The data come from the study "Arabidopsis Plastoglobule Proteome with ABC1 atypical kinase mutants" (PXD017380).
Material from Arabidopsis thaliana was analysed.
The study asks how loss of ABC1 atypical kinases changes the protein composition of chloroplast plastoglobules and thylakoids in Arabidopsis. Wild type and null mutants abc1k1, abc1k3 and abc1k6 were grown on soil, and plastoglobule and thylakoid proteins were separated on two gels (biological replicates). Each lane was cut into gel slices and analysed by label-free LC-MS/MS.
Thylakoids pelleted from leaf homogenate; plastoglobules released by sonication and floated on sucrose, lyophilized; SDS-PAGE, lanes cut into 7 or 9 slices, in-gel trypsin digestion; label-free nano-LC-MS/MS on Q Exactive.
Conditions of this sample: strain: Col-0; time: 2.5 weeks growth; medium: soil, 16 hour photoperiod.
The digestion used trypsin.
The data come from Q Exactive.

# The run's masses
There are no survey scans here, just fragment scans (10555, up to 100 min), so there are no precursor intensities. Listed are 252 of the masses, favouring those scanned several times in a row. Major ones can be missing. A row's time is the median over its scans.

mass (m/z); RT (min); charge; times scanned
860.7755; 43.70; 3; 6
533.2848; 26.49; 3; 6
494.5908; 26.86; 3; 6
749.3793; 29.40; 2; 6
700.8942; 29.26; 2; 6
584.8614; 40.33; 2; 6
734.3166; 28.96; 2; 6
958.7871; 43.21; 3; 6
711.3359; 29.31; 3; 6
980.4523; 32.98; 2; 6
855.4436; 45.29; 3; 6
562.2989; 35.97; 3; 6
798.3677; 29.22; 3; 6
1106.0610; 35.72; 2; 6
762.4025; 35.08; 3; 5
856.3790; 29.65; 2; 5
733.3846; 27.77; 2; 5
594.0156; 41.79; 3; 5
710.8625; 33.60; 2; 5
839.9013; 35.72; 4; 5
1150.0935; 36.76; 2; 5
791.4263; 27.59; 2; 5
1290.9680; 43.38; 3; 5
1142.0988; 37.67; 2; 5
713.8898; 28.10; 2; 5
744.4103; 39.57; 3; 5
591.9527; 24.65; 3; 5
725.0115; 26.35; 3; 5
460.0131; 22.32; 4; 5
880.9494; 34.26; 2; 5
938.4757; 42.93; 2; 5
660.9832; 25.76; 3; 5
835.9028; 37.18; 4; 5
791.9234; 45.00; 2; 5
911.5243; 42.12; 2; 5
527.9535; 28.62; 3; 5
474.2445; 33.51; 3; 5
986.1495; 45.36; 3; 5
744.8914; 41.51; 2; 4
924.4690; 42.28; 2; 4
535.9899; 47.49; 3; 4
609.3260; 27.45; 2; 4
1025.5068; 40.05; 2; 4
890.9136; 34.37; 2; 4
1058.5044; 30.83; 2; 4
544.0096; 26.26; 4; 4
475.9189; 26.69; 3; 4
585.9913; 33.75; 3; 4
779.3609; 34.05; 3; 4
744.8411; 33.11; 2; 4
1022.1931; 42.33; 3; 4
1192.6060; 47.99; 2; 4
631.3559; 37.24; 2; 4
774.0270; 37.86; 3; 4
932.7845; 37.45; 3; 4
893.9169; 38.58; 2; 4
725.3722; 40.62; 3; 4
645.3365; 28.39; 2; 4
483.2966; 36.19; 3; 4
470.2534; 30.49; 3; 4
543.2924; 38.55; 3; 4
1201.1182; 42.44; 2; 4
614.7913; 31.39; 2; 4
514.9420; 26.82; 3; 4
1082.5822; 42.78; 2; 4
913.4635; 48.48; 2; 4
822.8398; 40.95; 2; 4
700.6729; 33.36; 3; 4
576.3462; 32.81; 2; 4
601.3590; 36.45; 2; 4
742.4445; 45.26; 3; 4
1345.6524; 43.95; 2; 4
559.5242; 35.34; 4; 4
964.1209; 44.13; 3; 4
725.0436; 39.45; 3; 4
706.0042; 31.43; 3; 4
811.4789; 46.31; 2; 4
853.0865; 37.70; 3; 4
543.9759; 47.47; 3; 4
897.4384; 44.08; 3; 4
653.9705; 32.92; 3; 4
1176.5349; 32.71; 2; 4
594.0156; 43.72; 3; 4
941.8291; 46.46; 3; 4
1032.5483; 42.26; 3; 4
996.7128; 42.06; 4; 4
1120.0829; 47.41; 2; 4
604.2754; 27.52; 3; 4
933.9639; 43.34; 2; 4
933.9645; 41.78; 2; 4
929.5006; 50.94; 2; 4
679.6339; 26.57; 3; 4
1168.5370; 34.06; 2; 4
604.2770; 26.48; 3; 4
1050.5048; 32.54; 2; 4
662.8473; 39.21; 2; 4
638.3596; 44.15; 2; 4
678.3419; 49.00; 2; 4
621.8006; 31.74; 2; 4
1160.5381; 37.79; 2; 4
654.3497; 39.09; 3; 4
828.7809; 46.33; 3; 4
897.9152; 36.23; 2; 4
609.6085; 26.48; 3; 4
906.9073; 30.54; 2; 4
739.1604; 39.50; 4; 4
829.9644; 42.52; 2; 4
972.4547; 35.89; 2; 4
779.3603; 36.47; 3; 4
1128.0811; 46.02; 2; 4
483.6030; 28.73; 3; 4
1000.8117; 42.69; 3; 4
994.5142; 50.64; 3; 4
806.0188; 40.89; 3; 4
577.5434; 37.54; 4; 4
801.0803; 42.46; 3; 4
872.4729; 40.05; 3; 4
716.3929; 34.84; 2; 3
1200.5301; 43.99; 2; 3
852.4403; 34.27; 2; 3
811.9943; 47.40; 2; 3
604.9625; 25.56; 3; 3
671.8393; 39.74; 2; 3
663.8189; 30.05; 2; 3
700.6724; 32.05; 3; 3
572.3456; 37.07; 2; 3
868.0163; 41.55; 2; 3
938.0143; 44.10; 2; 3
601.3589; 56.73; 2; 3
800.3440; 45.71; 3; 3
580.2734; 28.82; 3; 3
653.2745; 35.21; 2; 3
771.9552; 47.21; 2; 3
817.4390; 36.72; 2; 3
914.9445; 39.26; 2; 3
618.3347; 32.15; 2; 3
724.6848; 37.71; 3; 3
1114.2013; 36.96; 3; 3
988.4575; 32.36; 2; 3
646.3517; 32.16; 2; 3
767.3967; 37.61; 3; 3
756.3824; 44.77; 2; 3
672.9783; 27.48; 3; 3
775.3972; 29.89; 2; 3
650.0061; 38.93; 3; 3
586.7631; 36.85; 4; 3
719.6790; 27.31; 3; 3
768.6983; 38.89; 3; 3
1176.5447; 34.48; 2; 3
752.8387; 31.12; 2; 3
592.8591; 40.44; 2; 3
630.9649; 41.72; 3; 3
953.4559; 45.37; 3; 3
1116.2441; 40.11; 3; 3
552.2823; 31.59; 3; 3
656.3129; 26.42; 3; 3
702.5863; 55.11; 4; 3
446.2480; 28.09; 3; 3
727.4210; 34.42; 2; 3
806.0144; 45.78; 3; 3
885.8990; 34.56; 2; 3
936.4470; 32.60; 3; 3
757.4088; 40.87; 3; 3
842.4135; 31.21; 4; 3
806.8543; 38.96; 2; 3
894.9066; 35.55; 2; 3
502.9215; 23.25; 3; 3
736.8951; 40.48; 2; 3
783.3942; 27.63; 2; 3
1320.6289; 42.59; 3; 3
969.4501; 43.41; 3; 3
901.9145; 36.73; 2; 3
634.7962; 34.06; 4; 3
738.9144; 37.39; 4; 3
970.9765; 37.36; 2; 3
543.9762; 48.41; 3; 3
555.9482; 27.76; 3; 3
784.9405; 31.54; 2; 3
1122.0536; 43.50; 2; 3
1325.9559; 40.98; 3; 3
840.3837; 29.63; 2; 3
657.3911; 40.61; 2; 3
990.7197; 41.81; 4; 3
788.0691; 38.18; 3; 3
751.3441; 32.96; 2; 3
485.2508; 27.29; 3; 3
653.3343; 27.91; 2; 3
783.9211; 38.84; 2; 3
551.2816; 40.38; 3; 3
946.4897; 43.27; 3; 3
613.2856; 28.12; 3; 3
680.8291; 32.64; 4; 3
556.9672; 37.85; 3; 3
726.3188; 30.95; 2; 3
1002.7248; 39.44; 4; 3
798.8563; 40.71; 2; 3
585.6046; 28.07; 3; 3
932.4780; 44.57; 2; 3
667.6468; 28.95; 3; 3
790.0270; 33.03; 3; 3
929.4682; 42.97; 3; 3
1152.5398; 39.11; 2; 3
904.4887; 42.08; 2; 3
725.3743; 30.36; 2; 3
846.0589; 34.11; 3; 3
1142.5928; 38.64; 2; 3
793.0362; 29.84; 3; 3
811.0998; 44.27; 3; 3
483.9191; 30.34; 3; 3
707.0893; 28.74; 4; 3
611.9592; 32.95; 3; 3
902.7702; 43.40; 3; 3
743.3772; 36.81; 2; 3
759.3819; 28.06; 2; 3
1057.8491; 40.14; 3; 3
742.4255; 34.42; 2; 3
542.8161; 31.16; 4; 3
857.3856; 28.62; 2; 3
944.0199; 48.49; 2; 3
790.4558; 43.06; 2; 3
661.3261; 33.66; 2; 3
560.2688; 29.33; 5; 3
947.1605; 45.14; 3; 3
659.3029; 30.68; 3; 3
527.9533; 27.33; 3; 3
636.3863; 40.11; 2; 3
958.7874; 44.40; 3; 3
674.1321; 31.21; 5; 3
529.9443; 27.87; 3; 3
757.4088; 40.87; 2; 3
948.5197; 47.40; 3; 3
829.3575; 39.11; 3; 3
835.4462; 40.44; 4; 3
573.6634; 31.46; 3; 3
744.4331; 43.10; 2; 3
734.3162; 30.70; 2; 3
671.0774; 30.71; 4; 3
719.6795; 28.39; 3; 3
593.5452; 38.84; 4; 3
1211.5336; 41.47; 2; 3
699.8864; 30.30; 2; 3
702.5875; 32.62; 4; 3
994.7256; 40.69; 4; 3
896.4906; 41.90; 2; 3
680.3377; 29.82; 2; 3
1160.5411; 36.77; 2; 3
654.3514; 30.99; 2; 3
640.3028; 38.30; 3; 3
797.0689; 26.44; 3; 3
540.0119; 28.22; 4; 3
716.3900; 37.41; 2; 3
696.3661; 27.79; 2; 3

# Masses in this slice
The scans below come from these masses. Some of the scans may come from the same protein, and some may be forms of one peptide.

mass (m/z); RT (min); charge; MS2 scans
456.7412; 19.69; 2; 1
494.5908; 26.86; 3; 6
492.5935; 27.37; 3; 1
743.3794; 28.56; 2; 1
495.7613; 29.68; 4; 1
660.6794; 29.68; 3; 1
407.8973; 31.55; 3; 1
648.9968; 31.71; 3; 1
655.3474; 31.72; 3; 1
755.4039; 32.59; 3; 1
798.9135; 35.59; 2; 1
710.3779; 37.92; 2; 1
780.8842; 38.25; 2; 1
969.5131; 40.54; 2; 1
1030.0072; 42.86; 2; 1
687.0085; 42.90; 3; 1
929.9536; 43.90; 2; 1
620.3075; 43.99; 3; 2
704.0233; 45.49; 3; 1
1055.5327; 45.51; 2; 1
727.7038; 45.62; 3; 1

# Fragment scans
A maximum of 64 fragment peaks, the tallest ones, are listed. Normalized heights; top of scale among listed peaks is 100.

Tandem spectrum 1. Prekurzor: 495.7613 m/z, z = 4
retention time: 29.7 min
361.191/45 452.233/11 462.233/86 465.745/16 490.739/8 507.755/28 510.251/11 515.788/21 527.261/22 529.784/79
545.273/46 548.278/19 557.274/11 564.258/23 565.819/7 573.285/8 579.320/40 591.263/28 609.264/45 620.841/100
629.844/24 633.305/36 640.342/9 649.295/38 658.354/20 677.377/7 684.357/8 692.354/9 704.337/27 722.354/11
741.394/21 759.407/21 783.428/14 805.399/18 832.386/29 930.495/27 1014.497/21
Peptide call: LLANHPHFQVTLM[+15.9949]TADR
Reliability: probable, 90%
Alternative assignments: none
Ions assigned:
- 462.23: y4
- 465.75: b8(2+)
- 510.25: internal-PHFQ
- 529.78: b9(2+)
- 545.27: y5-CH4SO
- 579.32: b10(2+)
- 591.26: y5-H2O
- 609.26: y5
- 620.84: b11-H2O(2+)
- 629.84: b11(2+)
- 658.35: y6-CH4SO
- 677.38: b12-H2O(2+)
- 704.34: y6-H2O
- 722.35: y6
- 759.41: y7-CH4SO
- 783.43: b7
- 805.40: y7-H2O
- 930.50: b8

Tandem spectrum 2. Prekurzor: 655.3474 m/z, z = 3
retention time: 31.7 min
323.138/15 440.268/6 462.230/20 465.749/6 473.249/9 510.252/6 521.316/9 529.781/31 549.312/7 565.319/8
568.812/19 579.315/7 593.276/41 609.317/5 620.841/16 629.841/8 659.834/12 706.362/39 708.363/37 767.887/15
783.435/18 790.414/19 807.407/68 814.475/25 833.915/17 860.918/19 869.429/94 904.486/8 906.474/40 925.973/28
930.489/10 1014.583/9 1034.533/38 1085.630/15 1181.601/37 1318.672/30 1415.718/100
Relative to scan 1, this peptide measures about 16.00 Da lighter. The peaks in common include scan 1's b7, b8, b8(2+), b9(2+), b10(2+), b11(2+) and y4. Shifted by that mass: scan 1's y5 to 593.28, y6 to 706.36.
Peptide call: LLANHPHFQVTLMTADR
Reliability: confident, 99%
Alternative assignments: none
Ions assigned:
- 462.23: y4
- 465.75: b8(2+)
- 529.78: b9(2+)
- 549.31: b5
- 579.32: b10(2+)
- 593.28: y5
- 609.32: internal-PHFQV
- 620.84: b11-H2O(2+)
- 629.84: b11(2+)
- 659.83: y11(2+)
- 706.36: y6
- 708.36: y12(2+)
- 767.89: y13-H2O(2+)
- 783.44: b7
- 807.41: y7
- 833.92: y14(2+)
- 860.92: y15-NH3(2+)
- 869.43: y15(2+)
- 906.47: y8
- 925.97: y16(2+)
- 930.49: b8
- 1034.53: y9
- 1181.60: y10
- 1318.67: y11
- 1415.72: y12

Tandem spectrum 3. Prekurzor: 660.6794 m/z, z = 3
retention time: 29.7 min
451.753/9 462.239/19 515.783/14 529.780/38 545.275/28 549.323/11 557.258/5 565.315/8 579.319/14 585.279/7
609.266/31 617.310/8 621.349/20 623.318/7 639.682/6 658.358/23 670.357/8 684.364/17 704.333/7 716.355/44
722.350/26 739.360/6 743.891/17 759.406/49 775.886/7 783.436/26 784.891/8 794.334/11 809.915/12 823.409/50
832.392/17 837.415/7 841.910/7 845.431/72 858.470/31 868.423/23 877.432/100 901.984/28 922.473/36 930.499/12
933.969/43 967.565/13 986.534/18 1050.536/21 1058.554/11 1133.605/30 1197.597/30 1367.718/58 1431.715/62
The same neutral mass as scan 1, at another charge and at about the same time. Recurring here: scan 1's b7, b8, b9(2+), b10(2+), y4, y5 and y6.
Peptide call: LLANHPHFQVTLM[+15.9949]TADR
Reliability: confident, 99%
Alternative assignments: none
Ions assigned:
- 462.24: y4
- 529.78: b9(2+)
- 545.28: y5-CH4SO
- 549.32: b5
- 579.32: b10(2+)
- 609.27: y5
- 658.36: y6-CH4SO
- 684.36: y12-CH4SO(2+)
- 704.33: y6-H2O
- 716.36: y12(2+)
- 722.35: y6
- 759.41: y7-CH4SO
- 775.89: y13-H2O(2+)
- 783.44: b7
- 784.89: y13(2+)
- 809.92: y14-CH4SO(2+)
- 823.41: y7
- 837.42: b15-NH3(2+)
- 841.91: y14(2+)
- 845.43: y15-CH4SO(2+)
- 858.47: y8-CH4SO
- 868.42: y15-H2O(2+)
- 877.43: y15(2+)
- 922.47: y8
- 930.50: b8
- 933.97: y16(2+)
- 986.53: y9-CH4SO
- 1050.54: y9
- 1058.55: b9
- 1133.61: y10-CH4SO
- 1197.60: y10
- 1367.72: y12-CH4SO
- 1431.72: y12

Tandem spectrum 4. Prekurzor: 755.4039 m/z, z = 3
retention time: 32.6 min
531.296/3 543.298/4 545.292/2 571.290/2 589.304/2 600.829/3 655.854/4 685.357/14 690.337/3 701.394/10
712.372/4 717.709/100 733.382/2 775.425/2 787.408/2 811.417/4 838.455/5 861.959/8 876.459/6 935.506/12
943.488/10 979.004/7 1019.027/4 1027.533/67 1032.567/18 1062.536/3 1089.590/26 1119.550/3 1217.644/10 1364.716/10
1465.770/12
Peptide call: IPPAYTK[+27.9949]TFQGPPHGIQVER
Reliability: probable, 90%
Alternative assignments: none
Ions assigned:
- 531.30: y4
- 545.29: y10(2+)
- 589.30: internal-PAYTK[+27.9949]
- 685.36: y18(3+)
- 701.39: y6
- 717.71: y19(3+)
- 733.38: y13(2+)
- 811.42: y14(2+)
- 838.46: y7
- 861.96: y15(2+)
- 935.51: y8
- 943.49: y16(2+)
- 979.00: y17(2+)
- 1019.03: y18-NH3(2+)
- 1027.53: y18(2+)
- 1032.57: y9
- 1089.59: y10
- 1217.64: y11
- 1364.72: y12
- 1465.77: y13

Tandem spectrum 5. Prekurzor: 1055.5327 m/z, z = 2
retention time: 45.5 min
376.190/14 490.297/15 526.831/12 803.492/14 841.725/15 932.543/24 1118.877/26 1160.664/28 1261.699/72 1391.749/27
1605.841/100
Peptide call: EVFESQETDIESLLETLK
Reliability: probable, 90%
Alternative assignments: none
Ions assigned:
- 376.19: b3
- 490.30: y4
- 803.49: y7
- 932.54: y8
- 1160.66: y10
- 1261.70: y11
- 1605.84: y14

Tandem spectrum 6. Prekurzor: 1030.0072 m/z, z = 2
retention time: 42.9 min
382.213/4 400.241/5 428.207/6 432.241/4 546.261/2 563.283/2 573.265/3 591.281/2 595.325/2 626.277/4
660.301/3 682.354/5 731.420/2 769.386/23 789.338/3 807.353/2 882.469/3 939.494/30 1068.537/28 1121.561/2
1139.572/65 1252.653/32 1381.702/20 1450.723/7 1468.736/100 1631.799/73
Peptide call: EANLYSEIAEGISSYGVTR
Reliability: confident, 99%
Alternative assignments: none
Ions assigned:
- 563.28: a5
- 573.27: b5-H2O
- 591.28: b5
- 595.33: y5
- 660.30: b6-H2O
- 682.35: y6
- 769.39: y7
- 789.34: b7-H2O
- 807.35: b7
- 882.47: y8
- 939.49: y9
- 1068.54: y10
- 1121.56: y11-H2O
- 1139.57: y11
- 1252.65: y12
- 1381.70: y13
- 1450.72: y14-H2O
- 1468.74: y14
- 1631.80: y15

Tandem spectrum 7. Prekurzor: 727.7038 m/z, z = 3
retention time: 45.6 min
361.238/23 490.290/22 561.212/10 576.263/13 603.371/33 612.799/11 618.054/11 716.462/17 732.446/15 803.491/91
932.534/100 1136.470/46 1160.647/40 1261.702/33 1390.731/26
Relative to scan 5, the neutral mass is about 71.04 Da heavier. Recurring here: scan 5's y4, y7, y8, y10 and y11.
Peptide call: AEVFESQETDIESLLETLK
Reliability: confident, 99%
Alternative assignments: none
Ions assigned:
- 361.24: y3
- 490.29: y4
- 576.26: b5
- 603.37: y5
- 716.46: y6
- 803.49: y7
- 932.53: y8
- 1136.47: b10
- 1160.65: y10
- 1261.70: y11
- 1390.73: y12

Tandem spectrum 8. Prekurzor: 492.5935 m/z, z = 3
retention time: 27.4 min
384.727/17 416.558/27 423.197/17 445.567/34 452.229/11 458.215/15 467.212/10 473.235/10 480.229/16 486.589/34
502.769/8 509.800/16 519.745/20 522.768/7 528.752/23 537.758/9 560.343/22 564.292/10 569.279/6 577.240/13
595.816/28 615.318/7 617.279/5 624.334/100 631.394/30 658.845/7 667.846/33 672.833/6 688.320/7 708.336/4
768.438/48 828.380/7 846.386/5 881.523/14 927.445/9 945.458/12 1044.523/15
Peptide call: [+27.9949]-LSGGDHIHAGTVVGK
Reliability: likely, 80%
Alternative assignments: LS[+27.9949]GGDHIHAGTVVGK, unlikely, 5%
Ions assigned for the first candidate:
- 384.73: y8(2+)
- 416.56: y13(3+)
- 423.20: b8(2+)
- 445.57: y14(3+)
- 486.59: parent-H2O(3+)
- 509.80: y10(2+)
- 528.75: b11-H2O(2+)
- 537.76: b11(2+)
- 560.34: y6
- 577.24: b6-H2O
- 595.82: y12(2+)
- 615.32: y13-H2O(2+)
- 624.33: y13(2+)
- 658.85: y14-H2O(2+)
- 667.85: y14(2+)
- 708.34: b7
- 768.44: y8
- 881.52: y9

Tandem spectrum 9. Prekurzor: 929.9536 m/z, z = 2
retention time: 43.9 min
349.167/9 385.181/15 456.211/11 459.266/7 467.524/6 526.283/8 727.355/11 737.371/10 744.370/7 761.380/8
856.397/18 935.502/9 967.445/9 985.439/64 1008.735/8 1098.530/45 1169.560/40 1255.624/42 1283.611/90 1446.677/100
Peptide call: ADLLYNAIEESNGFFR
Reliability: confident, 99%
Alternative assignments: none
Ions assigned:
- 526.28: y4
- 727.36: y6
- 744.37: b7-NH3
- 761.38: b7
- 856.40: y7
- 967.45: y8-H2O
- 985.44: y8
- 1098.53: y9
- 1169.56: y10
- 1283.61: y11
- 1446.68: y12

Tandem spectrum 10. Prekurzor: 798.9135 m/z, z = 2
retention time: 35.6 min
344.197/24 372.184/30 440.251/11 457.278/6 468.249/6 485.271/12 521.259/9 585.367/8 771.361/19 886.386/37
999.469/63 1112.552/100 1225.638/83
Peptide call: GSNIIILDSYTDSAK
Reliability: probable, 90%
Alternative assignments: none
Ions assigned:
- 344.20: a4
- 372.18: b4
- 457.28: a5
- 468.25: b5-NH3
- 485.27: b5
- 521.26: y5
- 771.36: y7
- 886.39: y8
- 999.47: y9
- 1112.55: y10
- 1225.64: y11

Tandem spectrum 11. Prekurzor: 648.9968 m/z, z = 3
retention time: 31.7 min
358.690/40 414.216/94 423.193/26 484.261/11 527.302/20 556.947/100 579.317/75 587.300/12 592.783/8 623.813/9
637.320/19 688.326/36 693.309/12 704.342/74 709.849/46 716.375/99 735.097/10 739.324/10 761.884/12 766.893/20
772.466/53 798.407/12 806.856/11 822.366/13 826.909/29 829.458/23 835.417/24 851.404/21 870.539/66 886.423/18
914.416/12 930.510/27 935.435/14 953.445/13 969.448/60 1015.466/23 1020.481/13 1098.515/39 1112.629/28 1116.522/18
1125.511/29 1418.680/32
Peptide call: YLHIC[+71.0371]ANETIHGVEFK
Reliability: likely, 75%
Alternative assignments: none
Ions assigned:
- 358.69: y6(2+)
- 414.22: b3
- 527.30: b4
- 556.95: y14(3+)
- 579.32: y5
- 587.30: y10(2+)
- 709.85: y12(2+)
- 716.38: y6
- 761.88: b13(2+)
- 829.46: y7
- 886.42: b7
- 930.51: y8
- 1015.47: b8
- 1098.52: b9-H2O
- 1116.52: b9
- 1418.68: y12

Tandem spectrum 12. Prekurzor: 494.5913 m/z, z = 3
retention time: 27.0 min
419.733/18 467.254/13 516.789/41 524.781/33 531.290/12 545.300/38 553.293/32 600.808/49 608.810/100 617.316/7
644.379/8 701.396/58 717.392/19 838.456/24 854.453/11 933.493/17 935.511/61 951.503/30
Peptide call: TFQGPP[+15.9949]HGIQVER
Reliability: possible, 45%
Alternative assignments: TFQGP[+15.9949]PHGIQVER, unlikely, 25%; TFQGPPH[+15.9949]GIQVER, unlikely, 5%
Ions assigned for the first candidate:
- 419.73: y7(2+)
- 467.25: y8-H2O(2+)
- 524.78: y9(2+)
- 531.29: y4
- 553.29: y10(2+)
- 608.81: y11-NH3(2+)
- 617.32: y11(2+)
- 644.38: y5
- 701.40: y6
- 838.46: y7
- 933.49: y8-H2O
- 951.50: y8

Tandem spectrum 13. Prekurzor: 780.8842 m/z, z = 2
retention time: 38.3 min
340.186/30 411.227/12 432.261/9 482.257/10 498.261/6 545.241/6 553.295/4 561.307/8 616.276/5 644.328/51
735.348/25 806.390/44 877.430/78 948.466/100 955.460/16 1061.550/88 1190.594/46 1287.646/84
Peptide call: WSPELAAAC[+71.0371]EVWK
Reliability: probable, 90%
Alternative assignments: none
Ions assigned:
- 340.19: internal-PEL
- 411.23: internal-PELA
- 432.26: y3
- 561.31: y4
- 644.33: y11(2+)
- 735.35: y5
- 806.39: y6
- 877.43: y7
- 948.47: y8
- 1061.55: y9
- 1190.59: y10
- 1287.65: y11

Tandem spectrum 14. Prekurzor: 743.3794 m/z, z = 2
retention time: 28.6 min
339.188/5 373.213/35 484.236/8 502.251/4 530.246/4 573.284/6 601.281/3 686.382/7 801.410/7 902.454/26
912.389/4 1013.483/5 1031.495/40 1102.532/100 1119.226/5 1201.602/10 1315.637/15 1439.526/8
Peptide call: VANVAETDLAEPEK
Reliability: confident, 99%
Alternative assignments: none
Ions assigned:
- 373.21: y3
- 484.24: y4-H2O
- 502.25: y4
- 573.28: y5
- 686.38: y6
- 801.41: y7
- 902.45: y8
- 1013.48: y9-H2O
- 1031.50: y9
- 1102.53: y10
- 1201.60: y11
- 1315.64: y12

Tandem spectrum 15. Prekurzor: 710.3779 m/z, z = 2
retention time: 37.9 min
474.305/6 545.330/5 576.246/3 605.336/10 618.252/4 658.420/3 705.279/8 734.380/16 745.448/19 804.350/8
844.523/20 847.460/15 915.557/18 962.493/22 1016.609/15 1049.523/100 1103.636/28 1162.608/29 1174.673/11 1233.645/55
Peptide call: SVALSDLEMEVVK
Reliability: confident, 99%
Alternative assignments: none
Ions assigned:
- 605.34: y5
- 734.38: y6
- 847.46: y7
- 962.49: y8
- 1049.52: y9
- 1162.61: y10
- 1233.65: y11
Probably co-isolated: SSAASTAVSIVDAIK (2+, m/z 710.39): y5 545.33, y6 658.42, y7 745.45, y8 844.52, y9 915.56, y10 1016.61, y11 1103.64, y12 1174.67

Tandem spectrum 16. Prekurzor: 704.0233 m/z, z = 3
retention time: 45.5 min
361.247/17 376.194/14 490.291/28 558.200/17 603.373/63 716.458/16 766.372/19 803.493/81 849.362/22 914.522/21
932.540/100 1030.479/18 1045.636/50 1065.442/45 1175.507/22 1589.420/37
The same neutral mass as scan 5, in a different charge state and at about the same time. Recurring here: scan 5's b3, y4, y7 and y8.
Peptide call: EVFESQETDIESLLETLK
Reliability: confident, 99%
Alternative assignments: none
Ions assigned:
- 361.25: y3
- 376.19: b3
- 490.29: y4
- 603.37: y5
- 716.46: y6
- 803.49: y7
- 849.36: b7
- 914.52: y8-H2O
- 932.54: y8
- 1045.64: y9
- 1065.44: b9

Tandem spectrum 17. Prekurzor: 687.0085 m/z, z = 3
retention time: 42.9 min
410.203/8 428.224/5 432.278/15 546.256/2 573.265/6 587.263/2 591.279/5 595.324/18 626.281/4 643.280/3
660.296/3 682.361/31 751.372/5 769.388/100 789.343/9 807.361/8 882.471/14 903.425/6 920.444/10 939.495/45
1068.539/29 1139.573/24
Same neutral mass as scan 6, in a different charge state and at about the same time. Shared peaks include scan 6's b7, y5, y6, y7, y8, y9, y10 and y11.
Peptide call: EANLYSEIAEGISSYGVTR
Reliability: confident, 99%
Alternative assignments: none
Ions assigned:
- 410.20: b4-H2O
- 428.22: b4
- 573.27: b5-H2O
- 591.28: b5
- 595.32: y5
- 660.30: b6-H2O
- 682.36: y6
- 751.37: y7-H2O
- 769.39: y7
- 789.34: b7-H2O
- 807.36: b7
- 882.47: y8
- 903.43: b8-NH3
- 920.44: b8
- 939.50: y9
- 1068.54: y10
- 1139.57: y11

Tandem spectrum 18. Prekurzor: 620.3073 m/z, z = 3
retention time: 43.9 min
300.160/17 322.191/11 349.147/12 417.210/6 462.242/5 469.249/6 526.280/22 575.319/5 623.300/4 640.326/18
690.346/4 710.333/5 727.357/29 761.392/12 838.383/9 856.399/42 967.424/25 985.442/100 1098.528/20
Same neutral mass as scan 9, at another charge and at about the same time. The peaks in common include that scan's b7, y4, y6, y7, y8 and y9.
Peptide call: ADLLYNAIEESNGFFR
Reliability: confident, 99%
Alternative assignments: none
Ions assigned:
- 300.16: b3
- 322.19: y2
- 526.28: y4
- 623.30: y5-NH3
- 640.33: y5
- 690.35: b6
- 710.33: y6-NH3
- 727.36: y6
- 761.39: b7
- 838.38: y7-H2O
- 856.40: y7
- 967.42: y8-H2O
- 985.44: y8
- 1098.53: y9

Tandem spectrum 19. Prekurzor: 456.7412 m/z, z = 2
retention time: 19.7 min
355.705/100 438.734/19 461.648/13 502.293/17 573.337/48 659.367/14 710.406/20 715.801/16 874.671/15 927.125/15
Peptide call: AMHAVIDR
Reliability: likely, 75%
Alternative assignments: none
Ions assigned:
- 355.71: y6(2+)
- 502.29: y4
- 573.34: y5
- 710.41: y6

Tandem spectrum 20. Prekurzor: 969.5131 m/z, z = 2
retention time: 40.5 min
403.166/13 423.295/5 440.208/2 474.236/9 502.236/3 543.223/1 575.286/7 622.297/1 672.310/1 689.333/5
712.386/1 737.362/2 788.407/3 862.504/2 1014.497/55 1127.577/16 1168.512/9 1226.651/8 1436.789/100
Peptide call: MVDGVPLVIPEVNPEAMK
Reliability: probable, 90%
Alternative assignments: none
Ions assigned:
- 403.17: b4
- 502.24: b5
- 575.29: y5
- 672.31: y6-NH3
- 689.33: y6
- 788.41: y7
- 1014.50: y9
- 1127.58: y10
- 1226.65: y11
- 1436.79: y13

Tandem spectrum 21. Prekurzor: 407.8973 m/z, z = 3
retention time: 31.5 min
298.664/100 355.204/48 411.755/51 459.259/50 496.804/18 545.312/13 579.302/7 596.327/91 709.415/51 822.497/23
Peptide call: ALNDVLQVHGR
Reliability: possible, 60%
Alternative assignments: none
Ions assigned:
- 298.66: y5(2+)
- 355.20: y6(2+)
- 579.30: y5-NH3
- 596.33: y5
- 709.42: y6

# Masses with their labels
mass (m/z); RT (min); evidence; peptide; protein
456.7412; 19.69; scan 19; AMHAVIDR (uncertain); rbcL, if the peptide is right
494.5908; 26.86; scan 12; TFQGPP[+15.9949]HGIQVER (only a guess); rbcL, if the peptide is right
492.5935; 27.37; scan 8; [+27.9949]-LSGGDHIHAGTVVGK (site uncertain); rbcL
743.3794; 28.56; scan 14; VANVAETDLAEPEK; ENGD-2
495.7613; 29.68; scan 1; LLANHPHFQVTLM[+15.9949]TADR; At2g19940
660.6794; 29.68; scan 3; LLANHPHFQVTLM[+15.9949]TADR; At2g19940
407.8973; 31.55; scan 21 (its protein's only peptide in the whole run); ALNDVLQVHGR (uncertain); Uncharacterized protein (A0A178UF91), if the peptide is right (rests on one peptide)
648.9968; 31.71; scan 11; YLHIC[+71.0371]ANETIHGVEFK (uncertain); PSAT1 (or a close relative), if the peptide is right
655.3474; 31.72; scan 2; LLANHPHFQVTLMTADR; At2g19940
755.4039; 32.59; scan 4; IPPAYTK[+27.9949]TFQGPPHGIQVER; rbcL
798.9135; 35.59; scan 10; GSNIIILDSYTDSAK; CAS
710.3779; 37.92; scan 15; SVALSDLEMEVVK; ENGD-2
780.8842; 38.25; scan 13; WSPELAAAC[+71.0371]EVWK; rbcL
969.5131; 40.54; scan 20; MVDGVPLVIPEVNPEAMK; aspartate-semialdehyde dehydrogenase (Q9LQU9)
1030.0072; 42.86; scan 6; EANLYSEIAEGISSYGVTR; At2g19940
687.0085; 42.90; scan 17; EANLYSEIAEGISSYGVTR; At2g19940
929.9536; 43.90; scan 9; ADLLYNAIEESNGFFR; PSAT1
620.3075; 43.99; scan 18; ADLLYNAIEESNGFFR; PSAT1
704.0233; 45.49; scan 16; EVFESQETDIESLLETLK; PfkB-like carbohydrate kinase family protein (F4JM15)
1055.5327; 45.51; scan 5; EVFESQETDIESLLETLK; PfkB-like carbohydrate kinase family protein (F4JM15)
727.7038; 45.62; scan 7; AEVFESQETDIESLLETLK; PfkB-like carbohydrate kinase family protein (F4JM15)

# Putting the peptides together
- Scans 1, 2, 3, 6 and 17: 2 peptides of Probable N-acetyl-gamma-glutamyl-phosphate reductase, chloroplastic (At2g19940, Q93Z70). These scans cover residues 77-93 and 245-263 of its 401 residues.
- Scans 4, 8 and 13: 3 peptides of Ribulose bisphosphate carboxylase large chain (rbcL, O03042). These scans cover residues 140-159, 320-334 and 451-463 of its 479 residues. Scans 12 and 19 may belong here too.
- Scans 5, 7 and 16: 2 peptides of PfkB-like carbohydrate kinase family protein (At4g28706, F4JM15). These scans cover residues 280-298 of its 440 residues.
- Scans 14 and 15: 2 peptides of Obg-like ATPase 1 (ENGD-2, F4I3J0). These scans cover residues 235-247 and 260-273 of its 421 residues.